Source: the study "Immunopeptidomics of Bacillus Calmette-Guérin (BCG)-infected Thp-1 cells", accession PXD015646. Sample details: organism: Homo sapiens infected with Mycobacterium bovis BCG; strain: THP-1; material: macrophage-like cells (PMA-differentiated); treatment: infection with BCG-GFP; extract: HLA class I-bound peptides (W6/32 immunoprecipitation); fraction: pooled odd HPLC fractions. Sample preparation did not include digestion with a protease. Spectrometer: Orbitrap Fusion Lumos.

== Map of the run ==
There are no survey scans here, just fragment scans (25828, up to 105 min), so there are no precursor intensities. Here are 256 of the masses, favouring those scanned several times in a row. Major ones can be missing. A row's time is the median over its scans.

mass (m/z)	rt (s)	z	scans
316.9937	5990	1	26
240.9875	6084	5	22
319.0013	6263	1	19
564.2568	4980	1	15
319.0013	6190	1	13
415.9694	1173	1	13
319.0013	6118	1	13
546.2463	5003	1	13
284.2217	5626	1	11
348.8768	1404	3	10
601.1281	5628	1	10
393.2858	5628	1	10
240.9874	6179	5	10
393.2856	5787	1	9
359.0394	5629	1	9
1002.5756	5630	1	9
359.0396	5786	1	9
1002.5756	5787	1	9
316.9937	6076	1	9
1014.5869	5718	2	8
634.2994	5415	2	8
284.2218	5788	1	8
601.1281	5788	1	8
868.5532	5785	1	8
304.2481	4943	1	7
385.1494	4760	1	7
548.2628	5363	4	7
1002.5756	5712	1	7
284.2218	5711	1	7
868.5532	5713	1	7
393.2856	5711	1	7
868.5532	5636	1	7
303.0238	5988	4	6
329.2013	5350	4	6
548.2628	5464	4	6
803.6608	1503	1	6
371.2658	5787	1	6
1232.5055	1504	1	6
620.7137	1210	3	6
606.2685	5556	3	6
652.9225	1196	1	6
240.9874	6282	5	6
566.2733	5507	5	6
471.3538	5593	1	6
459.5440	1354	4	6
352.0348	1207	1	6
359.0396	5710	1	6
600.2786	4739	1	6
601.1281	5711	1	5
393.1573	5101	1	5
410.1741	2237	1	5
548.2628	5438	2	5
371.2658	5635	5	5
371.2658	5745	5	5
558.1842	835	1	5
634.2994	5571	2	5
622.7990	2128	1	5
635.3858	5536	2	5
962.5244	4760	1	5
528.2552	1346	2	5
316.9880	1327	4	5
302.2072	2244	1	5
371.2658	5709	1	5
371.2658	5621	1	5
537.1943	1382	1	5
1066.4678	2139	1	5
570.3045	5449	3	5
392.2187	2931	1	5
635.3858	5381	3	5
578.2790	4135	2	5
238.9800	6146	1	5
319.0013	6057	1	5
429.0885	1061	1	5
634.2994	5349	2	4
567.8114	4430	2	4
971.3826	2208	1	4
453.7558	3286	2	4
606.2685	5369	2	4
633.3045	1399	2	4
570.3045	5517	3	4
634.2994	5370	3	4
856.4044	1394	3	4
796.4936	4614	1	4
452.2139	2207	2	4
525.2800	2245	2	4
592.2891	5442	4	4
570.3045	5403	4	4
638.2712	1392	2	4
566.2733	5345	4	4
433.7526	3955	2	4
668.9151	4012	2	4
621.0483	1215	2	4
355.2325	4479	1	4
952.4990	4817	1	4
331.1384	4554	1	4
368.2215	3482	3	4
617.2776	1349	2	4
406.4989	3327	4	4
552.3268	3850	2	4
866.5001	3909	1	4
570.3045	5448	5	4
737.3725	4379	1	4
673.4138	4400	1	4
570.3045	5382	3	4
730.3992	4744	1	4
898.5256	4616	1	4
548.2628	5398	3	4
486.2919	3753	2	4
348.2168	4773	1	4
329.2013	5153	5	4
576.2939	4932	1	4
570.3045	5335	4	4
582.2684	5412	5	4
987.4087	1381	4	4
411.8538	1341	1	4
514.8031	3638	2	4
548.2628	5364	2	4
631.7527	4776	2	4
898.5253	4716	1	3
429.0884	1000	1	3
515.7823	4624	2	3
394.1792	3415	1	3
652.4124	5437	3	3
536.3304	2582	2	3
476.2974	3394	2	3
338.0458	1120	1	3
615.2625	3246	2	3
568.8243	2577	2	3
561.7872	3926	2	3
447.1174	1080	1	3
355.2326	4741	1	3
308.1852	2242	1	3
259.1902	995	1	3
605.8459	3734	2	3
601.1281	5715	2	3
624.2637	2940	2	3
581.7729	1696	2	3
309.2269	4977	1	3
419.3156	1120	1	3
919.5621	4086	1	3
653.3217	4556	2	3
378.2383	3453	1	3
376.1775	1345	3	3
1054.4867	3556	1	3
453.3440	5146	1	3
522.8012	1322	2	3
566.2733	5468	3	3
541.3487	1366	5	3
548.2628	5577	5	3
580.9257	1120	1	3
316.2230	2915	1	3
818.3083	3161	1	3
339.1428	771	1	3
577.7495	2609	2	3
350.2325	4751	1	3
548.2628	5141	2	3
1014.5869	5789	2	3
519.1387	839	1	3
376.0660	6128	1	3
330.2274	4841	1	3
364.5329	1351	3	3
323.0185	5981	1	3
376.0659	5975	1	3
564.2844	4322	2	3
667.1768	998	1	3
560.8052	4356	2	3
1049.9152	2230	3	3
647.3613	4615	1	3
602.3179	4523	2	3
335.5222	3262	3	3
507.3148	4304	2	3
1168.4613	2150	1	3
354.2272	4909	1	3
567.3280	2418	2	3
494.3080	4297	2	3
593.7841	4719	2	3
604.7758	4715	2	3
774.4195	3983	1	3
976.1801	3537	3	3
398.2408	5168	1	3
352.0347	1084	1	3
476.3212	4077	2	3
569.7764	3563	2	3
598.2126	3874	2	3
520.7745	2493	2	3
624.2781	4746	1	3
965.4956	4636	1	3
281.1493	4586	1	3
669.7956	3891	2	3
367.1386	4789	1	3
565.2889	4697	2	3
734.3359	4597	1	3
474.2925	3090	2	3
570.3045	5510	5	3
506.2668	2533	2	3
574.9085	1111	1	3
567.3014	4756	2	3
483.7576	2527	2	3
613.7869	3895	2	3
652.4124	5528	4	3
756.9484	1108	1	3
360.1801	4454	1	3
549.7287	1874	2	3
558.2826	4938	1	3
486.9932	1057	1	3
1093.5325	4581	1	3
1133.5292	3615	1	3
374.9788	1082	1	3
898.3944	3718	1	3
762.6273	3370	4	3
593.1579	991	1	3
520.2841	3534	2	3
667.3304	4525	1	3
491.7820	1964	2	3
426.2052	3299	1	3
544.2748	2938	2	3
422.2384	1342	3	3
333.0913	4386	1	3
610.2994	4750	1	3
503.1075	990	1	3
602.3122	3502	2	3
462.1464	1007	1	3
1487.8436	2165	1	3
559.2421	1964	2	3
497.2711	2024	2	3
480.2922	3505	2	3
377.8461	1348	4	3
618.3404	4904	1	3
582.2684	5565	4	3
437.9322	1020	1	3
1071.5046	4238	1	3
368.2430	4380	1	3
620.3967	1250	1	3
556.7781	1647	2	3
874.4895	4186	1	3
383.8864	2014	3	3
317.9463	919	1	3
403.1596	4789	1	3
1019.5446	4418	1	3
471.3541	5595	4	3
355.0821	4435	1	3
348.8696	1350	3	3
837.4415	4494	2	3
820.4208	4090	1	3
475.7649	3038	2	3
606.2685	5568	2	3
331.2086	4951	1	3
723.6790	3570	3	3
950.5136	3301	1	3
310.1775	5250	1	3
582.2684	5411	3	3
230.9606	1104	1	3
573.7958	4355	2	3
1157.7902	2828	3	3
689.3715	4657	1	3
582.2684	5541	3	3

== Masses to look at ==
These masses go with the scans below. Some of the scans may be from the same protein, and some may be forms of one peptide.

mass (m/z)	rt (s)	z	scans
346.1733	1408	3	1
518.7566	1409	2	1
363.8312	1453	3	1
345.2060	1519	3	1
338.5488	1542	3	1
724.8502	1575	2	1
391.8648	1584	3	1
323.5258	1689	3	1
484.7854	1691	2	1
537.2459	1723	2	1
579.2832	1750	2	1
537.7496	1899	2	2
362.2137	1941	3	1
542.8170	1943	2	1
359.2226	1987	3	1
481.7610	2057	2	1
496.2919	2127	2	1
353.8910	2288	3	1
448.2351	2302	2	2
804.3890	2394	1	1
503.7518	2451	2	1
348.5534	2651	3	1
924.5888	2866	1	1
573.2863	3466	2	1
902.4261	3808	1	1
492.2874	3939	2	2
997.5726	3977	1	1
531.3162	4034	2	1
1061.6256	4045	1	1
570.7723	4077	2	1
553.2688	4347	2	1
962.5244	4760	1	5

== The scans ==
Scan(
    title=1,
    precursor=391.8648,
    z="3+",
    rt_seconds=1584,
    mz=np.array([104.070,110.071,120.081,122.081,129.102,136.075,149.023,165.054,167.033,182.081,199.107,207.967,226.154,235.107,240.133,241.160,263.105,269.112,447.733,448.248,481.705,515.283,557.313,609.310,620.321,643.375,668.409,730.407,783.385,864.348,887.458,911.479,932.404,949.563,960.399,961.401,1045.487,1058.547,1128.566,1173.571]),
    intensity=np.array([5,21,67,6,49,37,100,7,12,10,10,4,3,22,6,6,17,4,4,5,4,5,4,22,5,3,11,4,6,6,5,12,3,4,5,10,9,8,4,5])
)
Sequences that fit:
1. DFKKEEKSY (secure, 99%)
Source protein: UDP-glucuronosyltransferase 3A2 (UGT3A2, Q3SY77, Homo sapiens)
Assignments:
182.08: y1
269.11: y2
199.11: y3++
783.39: y6
911.48: y7
1058.55: y8
263.11: b2
447.73: y7-NH3++
887.46: b7-H2O
235.11: a2
1173.57: p
515.28: internal KKEE
120.08: imm(F)
136.08: imm(Y)

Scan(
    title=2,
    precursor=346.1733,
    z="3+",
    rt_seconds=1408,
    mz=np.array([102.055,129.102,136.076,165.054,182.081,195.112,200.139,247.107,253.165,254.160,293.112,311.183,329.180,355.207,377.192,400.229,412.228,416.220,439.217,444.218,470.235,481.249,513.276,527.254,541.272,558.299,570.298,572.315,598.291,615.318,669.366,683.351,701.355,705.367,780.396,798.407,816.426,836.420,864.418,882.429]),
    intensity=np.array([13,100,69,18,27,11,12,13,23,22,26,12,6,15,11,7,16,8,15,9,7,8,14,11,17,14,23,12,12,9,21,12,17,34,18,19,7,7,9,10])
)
Sequences that fit:
1. GPRESAKEY (secure, 99%)
Source protein: Prolyl 3-hydroxylase 1 (P3H1, Q32P28, Homo sapiens)
Assignments:
182.08: y1
439.22: y3
882.43: y7
311.18: b3
527.25: b5
598.29: b6
293.11: y2-H2O
864.42: y7-H2O
570.30: a6
329.18: internal AKE
444.22: internal RESA
470.24: internal PRES
541.27: internal PRESA
669.37: internal PRESAK
102.06: imm(E)
136.08: imm(Y)

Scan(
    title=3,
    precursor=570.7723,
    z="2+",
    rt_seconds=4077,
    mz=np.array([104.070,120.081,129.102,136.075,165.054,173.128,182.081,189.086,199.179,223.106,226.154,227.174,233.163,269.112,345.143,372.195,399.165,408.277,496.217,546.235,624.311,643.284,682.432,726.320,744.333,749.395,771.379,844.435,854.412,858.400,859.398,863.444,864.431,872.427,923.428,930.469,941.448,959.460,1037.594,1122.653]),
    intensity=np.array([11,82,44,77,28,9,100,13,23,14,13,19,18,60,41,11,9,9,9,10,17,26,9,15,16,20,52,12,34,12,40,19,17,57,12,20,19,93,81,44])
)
Sequences that fit:
1. KPPDWFTSY (secure, 99%)
Source protein: Next to BRCA1 gene 1 protein (NBR1, Q14596, Homo sapiens)
Assignments:
182.08: y1
269.11: y2
226.15: b2
624.31: b5
771.38: b6
872.43: b7
959.46: b8
854.41: b7-H2O
941.45: b8-H2O
844.44: a7
189.09: internal TS
399.17: internal PDW
496.22: internal PPDW
546.24: internal PDWF
643.28: internal PPDWF
744.33: internal PPDWFT
120.08: imm(F)
136.08: imm(Y)

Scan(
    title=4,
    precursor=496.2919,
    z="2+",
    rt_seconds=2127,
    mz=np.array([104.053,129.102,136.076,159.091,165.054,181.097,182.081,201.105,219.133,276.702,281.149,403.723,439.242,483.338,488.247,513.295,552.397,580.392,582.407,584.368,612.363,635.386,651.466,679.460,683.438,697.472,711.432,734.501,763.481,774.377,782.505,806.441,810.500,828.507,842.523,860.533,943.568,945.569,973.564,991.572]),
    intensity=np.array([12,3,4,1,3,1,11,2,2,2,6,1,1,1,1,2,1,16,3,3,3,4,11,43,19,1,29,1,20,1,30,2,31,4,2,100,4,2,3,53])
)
Sequences that fit:
1. MPKRVVVY (secure, 99%)
Source protein: E3 ubiquitin-protein ligase HECTD3 (HECTD3, Q5T447, Homo sapiens)
Assignments:
182.08: y1
281.15: y2
635.39: y5
763.48: y6
860.53: y7
513.30: b4
612.36: b5
711.43: b6
810.50: b7
201.11: a2
584.37: a5
683.44: a6
782.51: a7
991.57: p
483.34: internal KRVV
580.39: internal PKRVV
679.46: internal PKRVVV
104.05: imm(M)
136.08: imm(Y)

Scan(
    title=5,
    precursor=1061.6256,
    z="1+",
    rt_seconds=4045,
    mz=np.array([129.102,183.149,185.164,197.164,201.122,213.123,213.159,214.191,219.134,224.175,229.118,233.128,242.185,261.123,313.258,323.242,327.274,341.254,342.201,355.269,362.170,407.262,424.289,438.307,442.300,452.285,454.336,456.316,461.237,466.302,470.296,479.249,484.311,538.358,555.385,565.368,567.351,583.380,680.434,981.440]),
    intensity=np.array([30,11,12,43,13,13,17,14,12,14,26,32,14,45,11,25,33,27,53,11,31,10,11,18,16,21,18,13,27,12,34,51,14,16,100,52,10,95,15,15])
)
Sequences that fit:
1. KLVELPYTV (secure, 99%)
Source protein: tRNA N6-adenosine threonylcarbamoyltransferase (OSGEP, Q9NPF4, Homo sapiens)
Assignments:
219.13: y2
479.25: y4
242.19: b2
341.25: b3
470.30: b4
583.38: b5
680.43: b6
201.12: y2-H2O
461.24: y4-H2O
452.29: b4-H2O
565.37: b5-H2O
214.19: a2
313.26: a3
442.30: a4
555.39: a5
342.20: internal LVE
362.17: internal PYT

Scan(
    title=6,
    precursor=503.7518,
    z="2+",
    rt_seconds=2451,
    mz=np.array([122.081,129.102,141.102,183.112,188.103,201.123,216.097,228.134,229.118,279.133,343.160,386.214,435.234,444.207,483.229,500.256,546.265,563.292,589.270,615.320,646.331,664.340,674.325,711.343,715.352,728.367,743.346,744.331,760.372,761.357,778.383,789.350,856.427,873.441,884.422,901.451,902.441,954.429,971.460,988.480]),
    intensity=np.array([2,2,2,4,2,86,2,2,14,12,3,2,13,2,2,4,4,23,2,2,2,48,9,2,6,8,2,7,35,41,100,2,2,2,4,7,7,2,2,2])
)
Sequences that fit:
1. DLNTQRPY (secure, 99%)
Source protein: TYRO protein tyrosine kinase-binding protein (TYROBP, O43914, Homo sapiens)
Assignments:
279.13: y2
435.23: y3
563.29: y4
664.34: y5
778.38: y6
229.12: b2
343.16: b3
444.21: b4
728.37: b6
546.27: y4-NH3
646.33: y5-H2O
760.37: y6-H2O
761.36: y6-NH3
711.34: b6-NH3
201.12: a2
188.10: internal NT-CO
216.10: internal NT
228.13: internal LN
386.21: internal TQR
500.26: internal NTQR

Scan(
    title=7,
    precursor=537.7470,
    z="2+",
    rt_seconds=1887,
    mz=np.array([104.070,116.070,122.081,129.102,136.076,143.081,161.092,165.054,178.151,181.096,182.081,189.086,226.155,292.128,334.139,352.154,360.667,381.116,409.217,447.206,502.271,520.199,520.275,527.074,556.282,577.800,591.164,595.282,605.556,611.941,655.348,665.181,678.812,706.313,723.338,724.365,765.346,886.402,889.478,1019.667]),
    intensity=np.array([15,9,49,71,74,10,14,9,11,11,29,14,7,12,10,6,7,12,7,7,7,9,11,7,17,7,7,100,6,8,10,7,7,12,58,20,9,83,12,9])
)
Sequences that fit:
1. STYQGERAY (probable, 95%)
Source protein: Regulator of nonsense transcripts 1 (UPF1, Q92900, Homo sapiens)
Assignments:
182.08: y1
409.22: y3
595.28: y5
723.34: y6
886.40: y7
189.09: b2
352.15: b3
447.21: b8++
706.31: y6-NH3
334.14: b3-H2O
520.20: b5-NH3
161.09: a2
292.13: internal YQ
136.08: imm(Y)

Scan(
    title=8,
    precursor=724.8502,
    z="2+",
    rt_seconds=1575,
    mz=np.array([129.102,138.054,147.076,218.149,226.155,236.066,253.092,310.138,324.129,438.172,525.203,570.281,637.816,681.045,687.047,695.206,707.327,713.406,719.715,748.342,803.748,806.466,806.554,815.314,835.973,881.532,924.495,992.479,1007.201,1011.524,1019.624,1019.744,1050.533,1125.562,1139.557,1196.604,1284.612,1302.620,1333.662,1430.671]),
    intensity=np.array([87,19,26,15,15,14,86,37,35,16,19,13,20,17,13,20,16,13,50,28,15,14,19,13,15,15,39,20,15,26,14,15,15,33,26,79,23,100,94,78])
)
Sequences that fit:
1. DHANSPNKKFYQ (secure, 99%)
Source protein: Trifunctional enzyme subunit alpha, mitochondrial (HADHA, P40939, Homo sapiens)
Assignments:
147.08: y1
310.14: y2
924.50: y7
1011.52: y8
1125.56: y9
1196.60: y10
1333.66: y11
253.09: b2
324.13: b3
438.17: b4
525.20: b5
1139.56: b10
570.28: b10++
1302.62: b11
1284.61: b11-H2O

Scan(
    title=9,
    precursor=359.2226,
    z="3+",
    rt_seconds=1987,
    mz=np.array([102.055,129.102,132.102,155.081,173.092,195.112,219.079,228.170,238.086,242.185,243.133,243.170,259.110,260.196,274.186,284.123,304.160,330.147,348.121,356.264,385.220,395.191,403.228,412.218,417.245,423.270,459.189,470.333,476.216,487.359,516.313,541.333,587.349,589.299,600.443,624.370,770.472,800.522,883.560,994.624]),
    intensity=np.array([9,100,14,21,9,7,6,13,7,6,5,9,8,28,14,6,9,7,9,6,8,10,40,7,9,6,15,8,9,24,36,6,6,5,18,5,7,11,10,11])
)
Sequences that fit:
1. KM[Oxidation]AEIKVKL (secure, 99%)
Source protein: Condensin complex subunit 3 (NCAPG, Q9BPX3, Homo sapiens)
Assignments:
132.10: y1
260.20: y2
487.36: y4
600.44: y5
800.52: y7
476.22: b4
589.30: b5
242.19: y2-H2O
243.17: y2-NH3
470.33: y4-NH3
883.56: y8-CH4SO
259.11: b2-NH3
330.15: b3-NH3
412.22: b4-CH4SO
459.19: b4-NH3
348.12: internal M[Oxidation]AE
356.26: internal KVK
102.06: imm(E)

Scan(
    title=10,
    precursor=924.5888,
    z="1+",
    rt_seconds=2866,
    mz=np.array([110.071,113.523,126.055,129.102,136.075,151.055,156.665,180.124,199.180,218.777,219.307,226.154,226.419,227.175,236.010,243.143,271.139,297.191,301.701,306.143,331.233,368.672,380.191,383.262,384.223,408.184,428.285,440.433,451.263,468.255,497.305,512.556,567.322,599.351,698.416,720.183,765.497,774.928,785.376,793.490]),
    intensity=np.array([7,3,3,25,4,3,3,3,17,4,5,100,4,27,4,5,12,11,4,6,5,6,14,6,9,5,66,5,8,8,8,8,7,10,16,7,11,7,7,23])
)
Sequences that fit:
1. IIVGNPKAL (secure, 99%)
Source protein: Regulator of nonsense transcripts 1 (UPF1, Q92900, Homo sapiens)
Assignments:
331.23: y3
428.29: y4
599.35: y6
698.42: y7
227.18: b2
383.26: b4
497.31: b5
793.49: b8
199.18: a2
765.50: a8
271.14: internal VGN
297.19: internal PKA
384.22: internal IVGN

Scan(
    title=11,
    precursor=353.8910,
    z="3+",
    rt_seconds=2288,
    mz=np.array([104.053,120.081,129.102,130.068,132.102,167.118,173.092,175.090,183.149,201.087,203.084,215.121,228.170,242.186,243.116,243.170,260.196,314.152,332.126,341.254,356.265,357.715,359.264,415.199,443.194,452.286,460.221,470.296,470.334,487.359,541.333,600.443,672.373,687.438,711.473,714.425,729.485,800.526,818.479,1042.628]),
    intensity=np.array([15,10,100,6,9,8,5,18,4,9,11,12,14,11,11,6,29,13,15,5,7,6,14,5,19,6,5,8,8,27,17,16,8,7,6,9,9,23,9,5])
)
Relative to scan 9, the neutral mass is about 15.99 Da lighter. Recurring here: scan 9's y1, y2, y4, y5 and y7. Shifted by that mass: scan 9's b4 to 460.22.
Sequences that fit:
1. KMAEIKVKL (secure, 99%)
Source protein: Condensin complex subunit 3 (NCAPG, Q9BPX3, Homo sapiens)
Assignments:
132.10: y1
260.20: y2
359.26: y3
487.36: y4
600.44: y5
729.49: y6
800.53: y7
460.22: b4
242.19: y2-H2O
243.17: y2-NH3
341.25: y3-H2O
470.33: y4-NH3
711.47: y6-H2O
243.12: b2-NH3
314.15: b3-NH3
443.19: b4-NH3
332.13: internal MAE
356.27: internal KVK
470.30: internal EIKV
104.05: imm(M)

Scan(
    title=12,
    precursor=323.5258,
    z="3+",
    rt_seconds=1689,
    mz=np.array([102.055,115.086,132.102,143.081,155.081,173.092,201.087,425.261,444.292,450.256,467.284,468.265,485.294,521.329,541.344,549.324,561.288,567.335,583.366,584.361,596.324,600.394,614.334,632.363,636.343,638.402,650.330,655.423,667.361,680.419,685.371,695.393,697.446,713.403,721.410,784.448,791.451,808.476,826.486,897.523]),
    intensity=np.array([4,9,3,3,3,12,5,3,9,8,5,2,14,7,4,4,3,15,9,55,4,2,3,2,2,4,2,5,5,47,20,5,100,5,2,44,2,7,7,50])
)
Sequences that fit:
1. AEAPRGRVL (secure, 99%)
Source protein: Exocyst complex component 3-like protein 4 (EXOC3L4, Q17RC7, Homo sapiens)
Assignments:
132.10: y1
444.29: y4
600.39: y5
697.45: y6
897.52: y8
201.09: b2
583.37: y5-NH3
680.42: y6-NH3
173.09: a2
467.28: internal PRGR
102.06: imm(E)

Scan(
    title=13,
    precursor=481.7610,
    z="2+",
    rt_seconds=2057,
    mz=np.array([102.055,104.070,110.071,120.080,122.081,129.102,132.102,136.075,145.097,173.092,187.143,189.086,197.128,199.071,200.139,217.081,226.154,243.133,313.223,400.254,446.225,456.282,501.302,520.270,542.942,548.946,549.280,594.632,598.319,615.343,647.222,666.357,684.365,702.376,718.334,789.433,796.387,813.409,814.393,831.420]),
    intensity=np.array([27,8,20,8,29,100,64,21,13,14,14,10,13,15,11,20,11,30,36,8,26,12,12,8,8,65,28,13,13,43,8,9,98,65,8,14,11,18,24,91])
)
Sequences that fit:
1. KAISTNSEL (secure, 99%)
Source protein: Collectin-12 (COLEC12, Q5KU26, Homo sapiens)
Assignments:
132.10: y1
200.14: b2
313.22: b3
400.25: b4
501.30: b5
615.34: b6
702.38: b7
831.42: b8
243.13: y2-H2O
598.32: b6-NH3
684.37: b7-H2O
813.41: b8-H2O
814.39: b8-NH3
189.09: internal ST
199.07: internal SE-H2O
217.08: internal SE
102.06: imm(E)

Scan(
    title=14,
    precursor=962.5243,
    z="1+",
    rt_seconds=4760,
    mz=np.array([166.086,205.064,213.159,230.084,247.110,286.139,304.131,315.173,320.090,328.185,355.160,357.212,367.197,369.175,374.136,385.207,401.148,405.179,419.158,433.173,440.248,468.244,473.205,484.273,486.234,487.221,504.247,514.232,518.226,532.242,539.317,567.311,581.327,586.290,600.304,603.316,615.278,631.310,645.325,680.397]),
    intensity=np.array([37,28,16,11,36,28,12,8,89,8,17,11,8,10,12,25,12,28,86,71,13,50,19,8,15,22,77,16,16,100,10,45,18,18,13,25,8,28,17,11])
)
Sequences that fit:
1. VM[Oxidation]GDLVLTV (secure, 99%)
Source protein: TYRO protein tyrosine kinase-binding protein (TYROBP, O43914, Homo sapiens)
Assignments:
247.11: b2
304.13: b3
419.16: b4
532.24: b5
631.31: b6
355.16: b4-CH4SO
401.15: b4-H2O
468.24: b5-CH4SO
514.23: b5-H2O
567.31: b6-CH4SO
680.40: b7-CH4SO
504.25: a5
603.32: a6
286.14: internal GDL
320.09: internal M[Oxidation]GD
328.19: internal DLV
385.21: internal GDLV
433.17: internal M[Oxidation]GDL

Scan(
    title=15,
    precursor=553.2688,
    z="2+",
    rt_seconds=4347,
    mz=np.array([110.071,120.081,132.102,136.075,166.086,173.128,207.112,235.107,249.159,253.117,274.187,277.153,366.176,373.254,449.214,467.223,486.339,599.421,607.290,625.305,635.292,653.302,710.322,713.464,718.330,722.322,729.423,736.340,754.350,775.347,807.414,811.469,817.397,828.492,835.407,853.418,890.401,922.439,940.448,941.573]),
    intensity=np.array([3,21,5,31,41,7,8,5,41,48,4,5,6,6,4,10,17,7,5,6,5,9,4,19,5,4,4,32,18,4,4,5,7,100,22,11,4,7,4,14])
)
Sequences that fit:
1. LDHTWTVSF (secure, 99%)
Source protein: Clathrin heavy chain 2 (CLTCL1, P53675, Homo sapiens)
Assignments:
166.09: y1
253.12: y2
366.18: b3
467.22: b4
653.30: b5
754.35: b6
853.42: b7
940.45: b8
235.11: y2-H2O
449.21: b4-H2O
635.29: b5-H2O
736.34: b6-H2O
835.41: b7-H2O
922.44: b8-H2O
625.31: a5
110.07: imm(H)
120.08: imm(F)
Probable co-eluting peptide: YIDNLLVRV (2+), giving y2 274.19, b2 277.15, y3 373.25, y4 486.34, y5 599.42, y6 713.46, y7 828.49, y8 941.57

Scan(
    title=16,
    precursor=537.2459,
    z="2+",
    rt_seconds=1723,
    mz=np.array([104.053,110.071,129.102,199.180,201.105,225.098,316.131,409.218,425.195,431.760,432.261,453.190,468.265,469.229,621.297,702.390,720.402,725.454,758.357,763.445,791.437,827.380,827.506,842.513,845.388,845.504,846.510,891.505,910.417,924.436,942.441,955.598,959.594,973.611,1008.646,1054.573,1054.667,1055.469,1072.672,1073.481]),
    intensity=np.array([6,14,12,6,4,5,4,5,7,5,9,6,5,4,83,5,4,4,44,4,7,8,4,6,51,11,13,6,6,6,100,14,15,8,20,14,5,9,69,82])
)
Sequences that fit:
1. MPSHPDRAY (secure, 99%)
Source protein: Tumor necrosis factor ligand superfamily member 13 (TNFSF13, O75888, Homo sapiens)
Assignments:
409.22: y3
621.30: y5
758.36: y6
845.39: y7
942.44: y8
316.13: b3
453.19: b4
827.38: y7-H2O
924.44: y8-H2O
201.11: a2
425.20: a4
1073.48: p
225.10: internal SH
104.05: imm(M)
110.07: imm(H)

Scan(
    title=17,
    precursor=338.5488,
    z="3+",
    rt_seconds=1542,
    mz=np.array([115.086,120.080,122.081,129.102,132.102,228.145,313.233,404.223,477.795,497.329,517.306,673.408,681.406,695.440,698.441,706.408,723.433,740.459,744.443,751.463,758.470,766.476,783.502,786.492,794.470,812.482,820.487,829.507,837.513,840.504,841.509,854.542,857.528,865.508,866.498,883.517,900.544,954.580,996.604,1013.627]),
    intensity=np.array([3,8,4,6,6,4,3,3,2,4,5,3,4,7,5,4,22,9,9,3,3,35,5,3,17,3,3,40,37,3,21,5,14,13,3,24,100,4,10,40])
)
Sequences that fit:
1. RALRSRAAL (secure, 99%)
Source protein: Prolyl 3-hydroxylase 1 (P3H1, Q32P28, Homo sapiens)
Assignments:
132.10: y1
517.31: y5
673.41: y6
786.49: y7
857.53: y8
228.15: b2
497.33: b4
740.46: b6
840.50: y8-NH3
723.43: b6-NH3
794.47: b7-NH3
865.51: b8-NH3
313.23: a3
1013.63: p

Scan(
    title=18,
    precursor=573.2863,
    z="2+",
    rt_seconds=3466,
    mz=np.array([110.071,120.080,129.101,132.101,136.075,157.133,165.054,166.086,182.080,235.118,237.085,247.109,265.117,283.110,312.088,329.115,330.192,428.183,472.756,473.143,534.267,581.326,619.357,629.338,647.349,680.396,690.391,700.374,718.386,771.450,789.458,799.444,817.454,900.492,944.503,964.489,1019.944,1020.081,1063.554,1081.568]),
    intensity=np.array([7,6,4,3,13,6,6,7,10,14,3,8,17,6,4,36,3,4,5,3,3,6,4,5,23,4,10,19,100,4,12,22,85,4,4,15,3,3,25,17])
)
Sequences that fit:
1. HPIEGLAVM[Oxidation]Y (secure, 99%)
Source protein: Protein GPR108 (GPR108, Q9NPR9, Homo sapiens)
Assignments:
182.08: y1
329.12: y2
428.18: y3
235.12: b2
534.27: b5
647.35: b6
718.39: b7
817.45: b8
964.49: b9
265.12: y2-CH4SO
944.50: y9-CH4SO
330.19: b3-H2O
629.34: b6-H2O
700.37: b7-H2O
799.44: b8-H2O
900.49: b9-CH4SO
619.36: a6
690.39: a7
789.46: a8
247.11: internal VM[Oxidation]
581.33: internal PIEGLA
110.07: imm(H)
136.08: imm(Y)

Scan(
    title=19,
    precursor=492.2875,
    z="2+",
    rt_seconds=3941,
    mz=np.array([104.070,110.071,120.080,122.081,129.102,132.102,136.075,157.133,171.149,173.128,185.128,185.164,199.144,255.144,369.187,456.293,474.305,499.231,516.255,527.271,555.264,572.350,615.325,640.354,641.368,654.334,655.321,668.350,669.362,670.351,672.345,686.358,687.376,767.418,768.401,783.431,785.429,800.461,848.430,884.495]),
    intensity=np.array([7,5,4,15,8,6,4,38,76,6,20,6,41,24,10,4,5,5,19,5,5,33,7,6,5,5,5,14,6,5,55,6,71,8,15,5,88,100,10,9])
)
Sequences that fit:
1. VVLGVFNHV (secure, 99%)
Source protein: V-type proton ATPase 116 kDa subunit a 3 (TCIRG1, Q13488, Homo sapiens)
Assignments:
255.14: y2
369.19: y3
516.26: y4
615.33: y5
672.35: y6
785.43: y7
884.50: y8
199.14: b2
499.23: y4-NH3
655.32: y6-NH3
768.40: y7-NH3
171.15: a2
110.07: imm(H)
120.08: imm(F)

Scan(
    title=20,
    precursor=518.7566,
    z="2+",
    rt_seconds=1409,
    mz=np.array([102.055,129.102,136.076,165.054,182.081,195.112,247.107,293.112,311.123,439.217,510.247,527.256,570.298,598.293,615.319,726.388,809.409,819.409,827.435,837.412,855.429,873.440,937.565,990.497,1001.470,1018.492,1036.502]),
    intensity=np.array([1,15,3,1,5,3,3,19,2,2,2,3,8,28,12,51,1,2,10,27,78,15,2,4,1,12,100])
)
The same neutral mass as scan 2, in a different charge state and at about the same time. Shared peaks include scan 2's b5, b6, y1 and y3.
Sequences that fit:
1. GPRESAKEY (secure, 99%)
Source protein: Prolyl 3-hydroxylase 1 (P3H1, Q32P28, Homo sapiens)
Assignments:
182.08: y1
311.12: y2
439.22: y3
527.26: b5
598.29: b6
726.39: b7
855.43: b8
293.11: y2-H2O
837.41: b8-H2O
570.30: a6
827.44: a8
1036.50: p
102.06: imm(E)
136.08: imm(Y)

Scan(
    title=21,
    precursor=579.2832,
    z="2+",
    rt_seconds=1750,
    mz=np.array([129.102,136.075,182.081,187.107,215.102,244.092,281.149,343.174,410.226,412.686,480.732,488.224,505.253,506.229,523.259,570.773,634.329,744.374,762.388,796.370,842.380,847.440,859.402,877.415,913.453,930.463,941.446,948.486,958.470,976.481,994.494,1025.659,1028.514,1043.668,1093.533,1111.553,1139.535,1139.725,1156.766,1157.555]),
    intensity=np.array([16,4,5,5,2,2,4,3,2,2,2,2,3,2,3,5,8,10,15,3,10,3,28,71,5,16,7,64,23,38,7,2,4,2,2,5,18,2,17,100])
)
Sequences that fit:
1. EGRYKQDVY (secure, 99%)
Source protein: S-adenosylhomocysteine hydrolase-like protein 1 (AHCYL1, O43865, Homo sapiens) (or a close relative)
Assignments:
182.08: y1
281.15: y2
1028.51: y8
343.17: b3
634.33: b5
762.39: b6
877.42: b7
976.48: b8
488.22: b4-H2O
744.37: b6-H2O
859.40: b7-H2O
958.47: b8-H2O
948.49: a8
570.77: p-NH3++
1157.56: p
187.11: internal DV-CO
215.10: internal DV
244.09: internal QD
136.08: imm(Y)

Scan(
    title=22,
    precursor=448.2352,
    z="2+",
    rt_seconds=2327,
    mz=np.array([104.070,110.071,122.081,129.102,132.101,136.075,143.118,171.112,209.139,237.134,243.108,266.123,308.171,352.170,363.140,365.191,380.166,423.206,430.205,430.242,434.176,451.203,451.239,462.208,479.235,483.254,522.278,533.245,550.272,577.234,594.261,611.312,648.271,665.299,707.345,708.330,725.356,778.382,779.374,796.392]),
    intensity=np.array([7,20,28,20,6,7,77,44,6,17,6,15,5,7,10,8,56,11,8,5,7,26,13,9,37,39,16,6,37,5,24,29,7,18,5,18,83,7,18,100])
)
Sequences that fit:
1. VANGAHVDL (secure, 99%)
Source protein: Ankyrin repeat domain-containing protein 10 (ANKRD10, Q9NXR5, Homo sapiens)
Assignments:
132.10: y1
483.25: y4
611.31: y6
725.36: y7
796.39: y8
171.11: b2
550.27: b6
707.35: y7-H2O
708.33: y7-NH3
778.38: y8-H2O
533.25: b6-NH3
143.12: a2
522.28: a6
209.14: internal HV-CO
237.13: internal HV
243.11: internal ANG
266.12: internal GAH
308.17: internal AHV
365.19: internal GAHV
380.17: internal NGAH
110.07: imm(H)

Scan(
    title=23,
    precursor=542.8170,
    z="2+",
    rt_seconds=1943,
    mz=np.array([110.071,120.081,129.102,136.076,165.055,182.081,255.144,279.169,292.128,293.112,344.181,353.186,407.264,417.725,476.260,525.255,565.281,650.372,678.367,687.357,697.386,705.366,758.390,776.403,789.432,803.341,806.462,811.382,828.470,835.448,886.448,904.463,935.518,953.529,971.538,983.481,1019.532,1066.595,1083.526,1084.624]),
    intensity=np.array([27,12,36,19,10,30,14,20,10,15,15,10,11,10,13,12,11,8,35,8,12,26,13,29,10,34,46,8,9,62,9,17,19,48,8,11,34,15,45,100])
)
Sequences that fit:
1. KQNGHIKFL (secure, 99%)
Source protein: Signal peptidase complex catalytic subunit SEC11A (SEC11A, P67812, Homo sapiens) (or a close relative)
Assignments:
279.17: y2
407.26: y3
828.47: y7
565.28: b5
678.37: b6
806.46: b7
953.53: b8
789.43: b7-NH3
935.52: b8-H2O
650.37: a6
1084.62: p
110.07: imm(H)
120.08: imm(F)
Probable co-eluting peptide: HPIQTQAQY (2+), giving y1 182.08, b4 476.26, b6 705.37, b7 776.40, b8 904.46

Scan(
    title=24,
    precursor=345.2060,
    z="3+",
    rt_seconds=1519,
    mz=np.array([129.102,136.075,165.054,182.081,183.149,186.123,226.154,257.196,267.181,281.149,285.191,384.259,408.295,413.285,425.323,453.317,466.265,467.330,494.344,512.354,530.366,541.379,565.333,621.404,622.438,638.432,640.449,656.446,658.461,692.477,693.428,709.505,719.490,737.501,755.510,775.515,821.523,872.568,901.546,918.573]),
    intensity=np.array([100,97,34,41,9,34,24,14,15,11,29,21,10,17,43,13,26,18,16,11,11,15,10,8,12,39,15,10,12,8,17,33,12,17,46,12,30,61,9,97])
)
Sequences that fit:
1. DPKKVGKVY (secure, 99%)
Source protein: Mitogen-activated protein kinase-binding protein 1 (MAPKBP1, O60336, Homo sapiens)
Assignments:
182.08: y1
281.15: y2
466.27: y4
565.33: y5
693.43: y6
821.52: y7
918.57: y8
901.55: y8-NH3
285.19: internal KVG
384.26: internal VGKV
413.29: internal KKVG
453.32: internal PKKV
638.43: internal PKKVGK
136.08: imm(Y)

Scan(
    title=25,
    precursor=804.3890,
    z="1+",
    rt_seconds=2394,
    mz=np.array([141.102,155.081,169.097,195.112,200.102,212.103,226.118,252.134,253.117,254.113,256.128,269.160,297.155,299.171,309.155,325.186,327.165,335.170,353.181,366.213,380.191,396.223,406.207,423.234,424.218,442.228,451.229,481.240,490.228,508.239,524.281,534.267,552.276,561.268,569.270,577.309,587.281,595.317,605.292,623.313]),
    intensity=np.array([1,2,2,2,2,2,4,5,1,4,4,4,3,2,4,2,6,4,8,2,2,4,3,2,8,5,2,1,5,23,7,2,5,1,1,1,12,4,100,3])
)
Sequences that fit:
1. AGAPPGTAY (secure, 99%)
Source protein: 2-oxoglutarate dehydrogenase complex component E1 (OGDH, Q02218, Homo sapiens)
Assignments:
253.12: y2
508.24: y5
605.29: y6
200.10: b3
297.16: b4
451.23: b6
552.28: b7
623.31: b8
490.23: y5-H2O
587.28: y6-H2O
534.27: b7-H2O
269.16: a4
423.23: a6
524.28: a7
595.32: a8
141.10: internal AP-CO
155.08: internal PG
169.10: internal AP
195.11: internal PP
226.12: internal GAP
252.13: internal PPG
256.13: internal PGT
327.17: internal PGTA
353.18: internal PPGT
424.22: internal PPGTA

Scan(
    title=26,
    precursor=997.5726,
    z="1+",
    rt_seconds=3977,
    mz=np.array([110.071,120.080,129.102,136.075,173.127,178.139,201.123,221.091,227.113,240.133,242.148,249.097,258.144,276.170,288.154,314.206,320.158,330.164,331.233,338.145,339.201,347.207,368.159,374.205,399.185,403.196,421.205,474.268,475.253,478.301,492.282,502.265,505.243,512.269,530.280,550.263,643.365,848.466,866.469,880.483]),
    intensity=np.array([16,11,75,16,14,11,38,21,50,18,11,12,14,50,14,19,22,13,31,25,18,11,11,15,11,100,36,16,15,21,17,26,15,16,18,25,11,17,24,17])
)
Sequences that fit:
1. YGVTVFKAL (secure, 99%)
Source protein: Prolyl 3-hydroxylase 1 (P3H1, Q32P28, Homo sapiens)
Assignments:
331.23: y3
478.30: y4
221.09: b2
320.16: b3
421.21: b4
866.47: b8
403.20: b4-H2O
502.27: b5-H2O
848.47: b8-H2O
240.13: internal GVT-H2O
258.14: internal GVT
347.21: internal FKA
120.08: imm(F)
136.08: imm(Y)

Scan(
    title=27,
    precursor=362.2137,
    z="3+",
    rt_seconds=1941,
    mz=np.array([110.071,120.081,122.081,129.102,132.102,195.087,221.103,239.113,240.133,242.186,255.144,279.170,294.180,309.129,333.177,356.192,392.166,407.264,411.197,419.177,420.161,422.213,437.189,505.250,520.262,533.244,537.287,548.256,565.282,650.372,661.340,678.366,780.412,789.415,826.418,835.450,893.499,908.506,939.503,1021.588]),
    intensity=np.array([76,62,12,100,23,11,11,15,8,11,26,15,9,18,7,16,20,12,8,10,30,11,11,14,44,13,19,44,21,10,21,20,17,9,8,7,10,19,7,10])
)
The same neutral mass as scan 23, at another charge and at about the same time. Shared peaks include that scan's b5, b6, y2 and y3.
Sequences that fit:
1. KQNGHIKFL (secure, 99%)
Source protein: Signal peptidase complex catalytic subunit SEC11A (SEC11A, P67812, Homo sapiens) (or a close relative)
Assignments:
132.10: y1
279.17: y2
407.26: y3
565.28: b5
678.37: b6
939.50: y8-NH3
240.13: b2-NH3
120.08: b2-H2O++
411.20: b4-NH3
548.26: b5-NH3
661.34: b6-NH3
537.29: a5
650.37: a6
309.13: internal NGH
422.21: internal NGHI
437.19: internal QNGH
110.07: imm(H)

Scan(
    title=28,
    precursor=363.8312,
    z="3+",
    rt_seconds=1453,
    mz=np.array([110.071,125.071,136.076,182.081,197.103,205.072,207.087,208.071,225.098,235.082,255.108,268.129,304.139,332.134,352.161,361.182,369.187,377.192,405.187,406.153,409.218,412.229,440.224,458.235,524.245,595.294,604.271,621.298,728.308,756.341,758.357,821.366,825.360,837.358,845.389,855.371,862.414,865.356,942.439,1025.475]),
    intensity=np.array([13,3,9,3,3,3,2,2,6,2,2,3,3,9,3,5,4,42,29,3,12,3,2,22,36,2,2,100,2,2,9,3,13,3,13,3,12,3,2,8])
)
Against scan 16, this peptide measures about 15.99 Da heavier. The peaks in common include scan 16's y3, y5, y6, y7 and y8.
Sequences that fit:
1. M[Oxidation]PSHPDRAY (secure, 99%)
Source protein: Tumor necrosis factor ligand superfamily member 13 (TNFSF13, O75888, Homo sapiens)
Assignments:
182.08: y1
409.22: y3
524.25: y4
621.30: y5
758.36: y6
845.39: y7
942.44: y8
837.36: b7
604.27: y5-NH3
268.13: b3-CH4SO
405.19: b4-CH4SO
332.13: b6-H2O++
197.10: internal SH-CO
207.09: internal SH-H2O
225.10: internal SH
369.19: internal PDR
440.22: internal PDRA
110.07: imm(H)
136.08: imm(Y)

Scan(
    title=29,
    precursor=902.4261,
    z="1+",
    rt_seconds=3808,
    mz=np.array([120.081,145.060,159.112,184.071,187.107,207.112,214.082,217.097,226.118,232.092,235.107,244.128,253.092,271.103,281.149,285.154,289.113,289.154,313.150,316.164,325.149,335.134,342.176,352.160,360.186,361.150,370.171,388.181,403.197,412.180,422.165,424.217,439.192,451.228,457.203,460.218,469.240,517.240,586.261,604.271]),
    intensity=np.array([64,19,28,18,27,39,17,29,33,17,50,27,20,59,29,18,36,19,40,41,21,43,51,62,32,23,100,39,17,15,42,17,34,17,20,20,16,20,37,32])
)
Sequences that fit:
1. FSVGSGSVY (probable, 90%)
Source protein: Proteasome subunit beta type-5 (PSMB5, P28074, Homo sapiens)
Assignments:
281.15: y2
235.11: b2
460.22: b5-H2O
517.24: b6-H2O
604.27: b7-H2O
207.11: a2
120.08: imm(F)

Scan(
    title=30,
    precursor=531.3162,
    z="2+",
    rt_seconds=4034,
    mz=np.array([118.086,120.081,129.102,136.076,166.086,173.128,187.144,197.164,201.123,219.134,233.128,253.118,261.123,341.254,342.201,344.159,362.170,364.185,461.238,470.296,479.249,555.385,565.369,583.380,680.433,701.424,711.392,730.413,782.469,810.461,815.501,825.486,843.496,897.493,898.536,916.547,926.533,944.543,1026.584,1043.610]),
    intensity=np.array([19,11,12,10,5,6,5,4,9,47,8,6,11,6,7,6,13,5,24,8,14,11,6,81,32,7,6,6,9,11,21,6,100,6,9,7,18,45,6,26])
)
The same neutral mass as scan 5, in a different charge state and at about the same time. The peaks in common include scan 5's b3, b4, b5, b6, y2 and y4.
Sequences that fit:
1. KLVELPYTV (secure, 99%)
Source protein: tRNA N6-adenosine threonylcarbamoyltransferase (OSGEP, Q9NPF4, Homo sapiens)
Assignments:
118.09: y1
219.13: y2
479.25: y4
341.25: b3
470.30: b4
583.38: b5
680.43: b6
843.50: b7
944.54: b8
201.12: y2-H2O
364.19: y3-H2O
461.24: y4-H2O
565.37: b5-H2O
825.49: b7-H2O
926.53: b8-H2O
555.39: a5
815.50: a7
916.55: a8
233.13: internal PY-CO
261.12: internal PY
342.20: internal LVE
344.16: internal PYT-H2O
362.17: internal PYT
136.08: imm(Y)

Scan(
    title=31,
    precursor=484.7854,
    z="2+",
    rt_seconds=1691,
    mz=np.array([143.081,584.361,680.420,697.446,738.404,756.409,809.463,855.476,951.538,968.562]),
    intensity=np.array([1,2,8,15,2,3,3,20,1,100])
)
Sequences that fit:
1. AEAPRGRVL (favoured, 80%)
2. AAEPRGRVL (outside chance, 10%)
The peaks leave doubt about the order of one residue pair.
Source protein: Exocyst complex component 3-like protein 4 (EXOC3L4, Q17RC7, Homo sapiens), if the peptide is right
Assignments (top candidate):
697.45: y6
738.40: b7
680.42: y6-NH3
968.56: p

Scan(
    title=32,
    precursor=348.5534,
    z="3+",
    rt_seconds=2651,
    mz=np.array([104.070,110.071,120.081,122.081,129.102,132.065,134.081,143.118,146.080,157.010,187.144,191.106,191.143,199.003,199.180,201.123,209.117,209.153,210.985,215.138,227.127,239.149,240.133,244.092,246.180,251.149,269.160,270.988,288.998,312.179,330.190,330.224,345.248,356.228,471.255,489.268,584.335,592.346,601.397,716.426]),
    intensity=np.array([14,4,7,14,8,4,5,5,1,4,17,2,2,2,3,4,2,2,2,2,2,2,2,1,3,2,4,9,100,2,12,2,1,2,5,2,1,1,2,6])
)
Sequences that fit:
1. TLLDQKVKV (probable, 90%)
Source protein: Sulfotransferase 1A1 (SULT1A1, P50225, Homo sapiens) (or a close relative)
Assignments:
246.18: y2
345.25: y3
601.40: y5
716.43: y6
215.14: b2
187.14: a2

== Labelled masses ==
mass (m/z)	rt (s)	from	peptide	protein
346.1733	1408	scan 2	GPRESAKEY	P3H1
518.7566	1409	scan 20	GPRESAKEY	P3H1
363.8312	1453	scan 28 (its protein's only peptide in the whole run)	M[Oxidation]PSHPDRAY	TNFSF13 (rests on one peptide)
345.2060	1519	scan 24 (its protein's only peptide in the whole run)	DPKKVGKVY	MAPKBP1 (rests on one peptide)
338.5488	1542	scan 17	RALRSRAAL	P3H1
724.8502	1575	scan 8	DHANSPNKKFYQ	HADHA
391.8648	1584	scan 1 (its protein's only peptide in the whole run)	DFKKEEKSY	UGT3A2 (rests on one peptide)
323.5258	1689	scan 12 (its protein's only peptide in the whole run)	AEAPRGRVL	EXOC3L4 (rests on one peptide)
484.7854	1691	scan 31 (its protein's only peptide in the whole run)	AEAPRGRVL (uncertain)	EXOC3L4, if the peptide is right (rests on one peptide)
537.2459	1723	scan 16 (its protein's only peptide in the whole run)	MPSHPDRAY	TNFSF13 (rests on one peptide)
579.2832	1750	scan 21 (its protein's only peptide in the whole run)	EGRYKQDVY	AHCYL1 (or a close relative) (rests on one peptide)
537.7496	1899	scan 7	STYQGERAY	UPF1
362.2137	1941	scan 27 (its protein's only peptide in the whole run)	KQNGHIKFL	SEC11A (or a close relative) (rests on one peptide)
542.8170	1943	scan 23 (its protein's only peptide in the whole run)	KQNGHIKFL	SEC11A (or a close relative) (rests on one peptide)
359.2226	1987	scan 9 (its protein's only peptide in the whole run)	KM[Oxidation]AEIKVKL	NCAPG (rests on one peptide)
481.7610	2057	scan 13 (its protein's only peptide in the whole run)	KAISTNSEL	COLEC12 (rests on one peptide)
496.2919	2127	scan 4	MPKRVVVY	HECTD3
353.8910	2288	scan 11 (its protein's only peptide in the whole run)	KMAEIKVKL	NCAPG (rests on one peptide)
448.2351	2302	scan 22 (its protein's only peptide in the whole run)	VANGAHVDL	ANKRD10 (rests on one peptide)
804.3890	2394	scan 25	AGAPPGTAY	OGDH
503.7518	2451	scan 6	DLNTQRPY	TYROBP
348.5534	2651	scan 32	TLLDQKVKV	SULT1A1 (or a close relative)
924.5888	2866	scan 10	IIVGNPKAL	UPF1
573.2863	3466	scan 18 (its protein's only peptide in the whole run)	HPIEGLAVM[Oxidation]Y	GPR108 (rests on one peptide)
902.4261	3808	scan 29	FSVGSGSVY	PSMB5
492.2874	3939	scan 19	VVLGVFNHV	TCIRG1
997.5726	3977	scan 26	YGVTVFKAL	P3H1
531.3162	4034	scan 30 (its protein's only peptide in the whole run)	KLVELPYTV	OSGEP (rests on one peptide)
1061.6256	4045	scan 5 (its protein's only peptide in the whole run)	KLVELPYTV	OSGEP (rests on one peptide)
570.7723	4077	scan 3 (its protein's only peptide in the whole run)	KPPDWFTSY	NBR1 (rests on one peptide)
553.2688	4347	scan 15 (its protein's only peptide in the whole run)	LDHTWTVSF	CLTCL1 (rests on one peptide)
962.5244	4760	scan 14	VM[Oxidation]GDLVLTV	TYROBP

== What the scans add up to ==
- Scans 2, 17, 20 and 26: 3 peptides of Prolyl 3-hydroxylase 1 (P3H1, Q32P28, Homo sapiens). These scans cover residues 60-68, 357-365 and 514-522 of its 736 residues.
- Scans 6 and 14: 2 peptides of TYRO protein tyrosine kinase-binding protein (TYROBP, O43914, Homo sapiens). These scans cover residues 47-55 and 104-111 of its 113 residues.
- Scans 7 and 10: 2 peptides of Regulator of nonsense transcripts 1 (UPF1, Q92900, Homo sapiens). These scans cover residues 882-890 and 1110-1118 of its 1129 residues.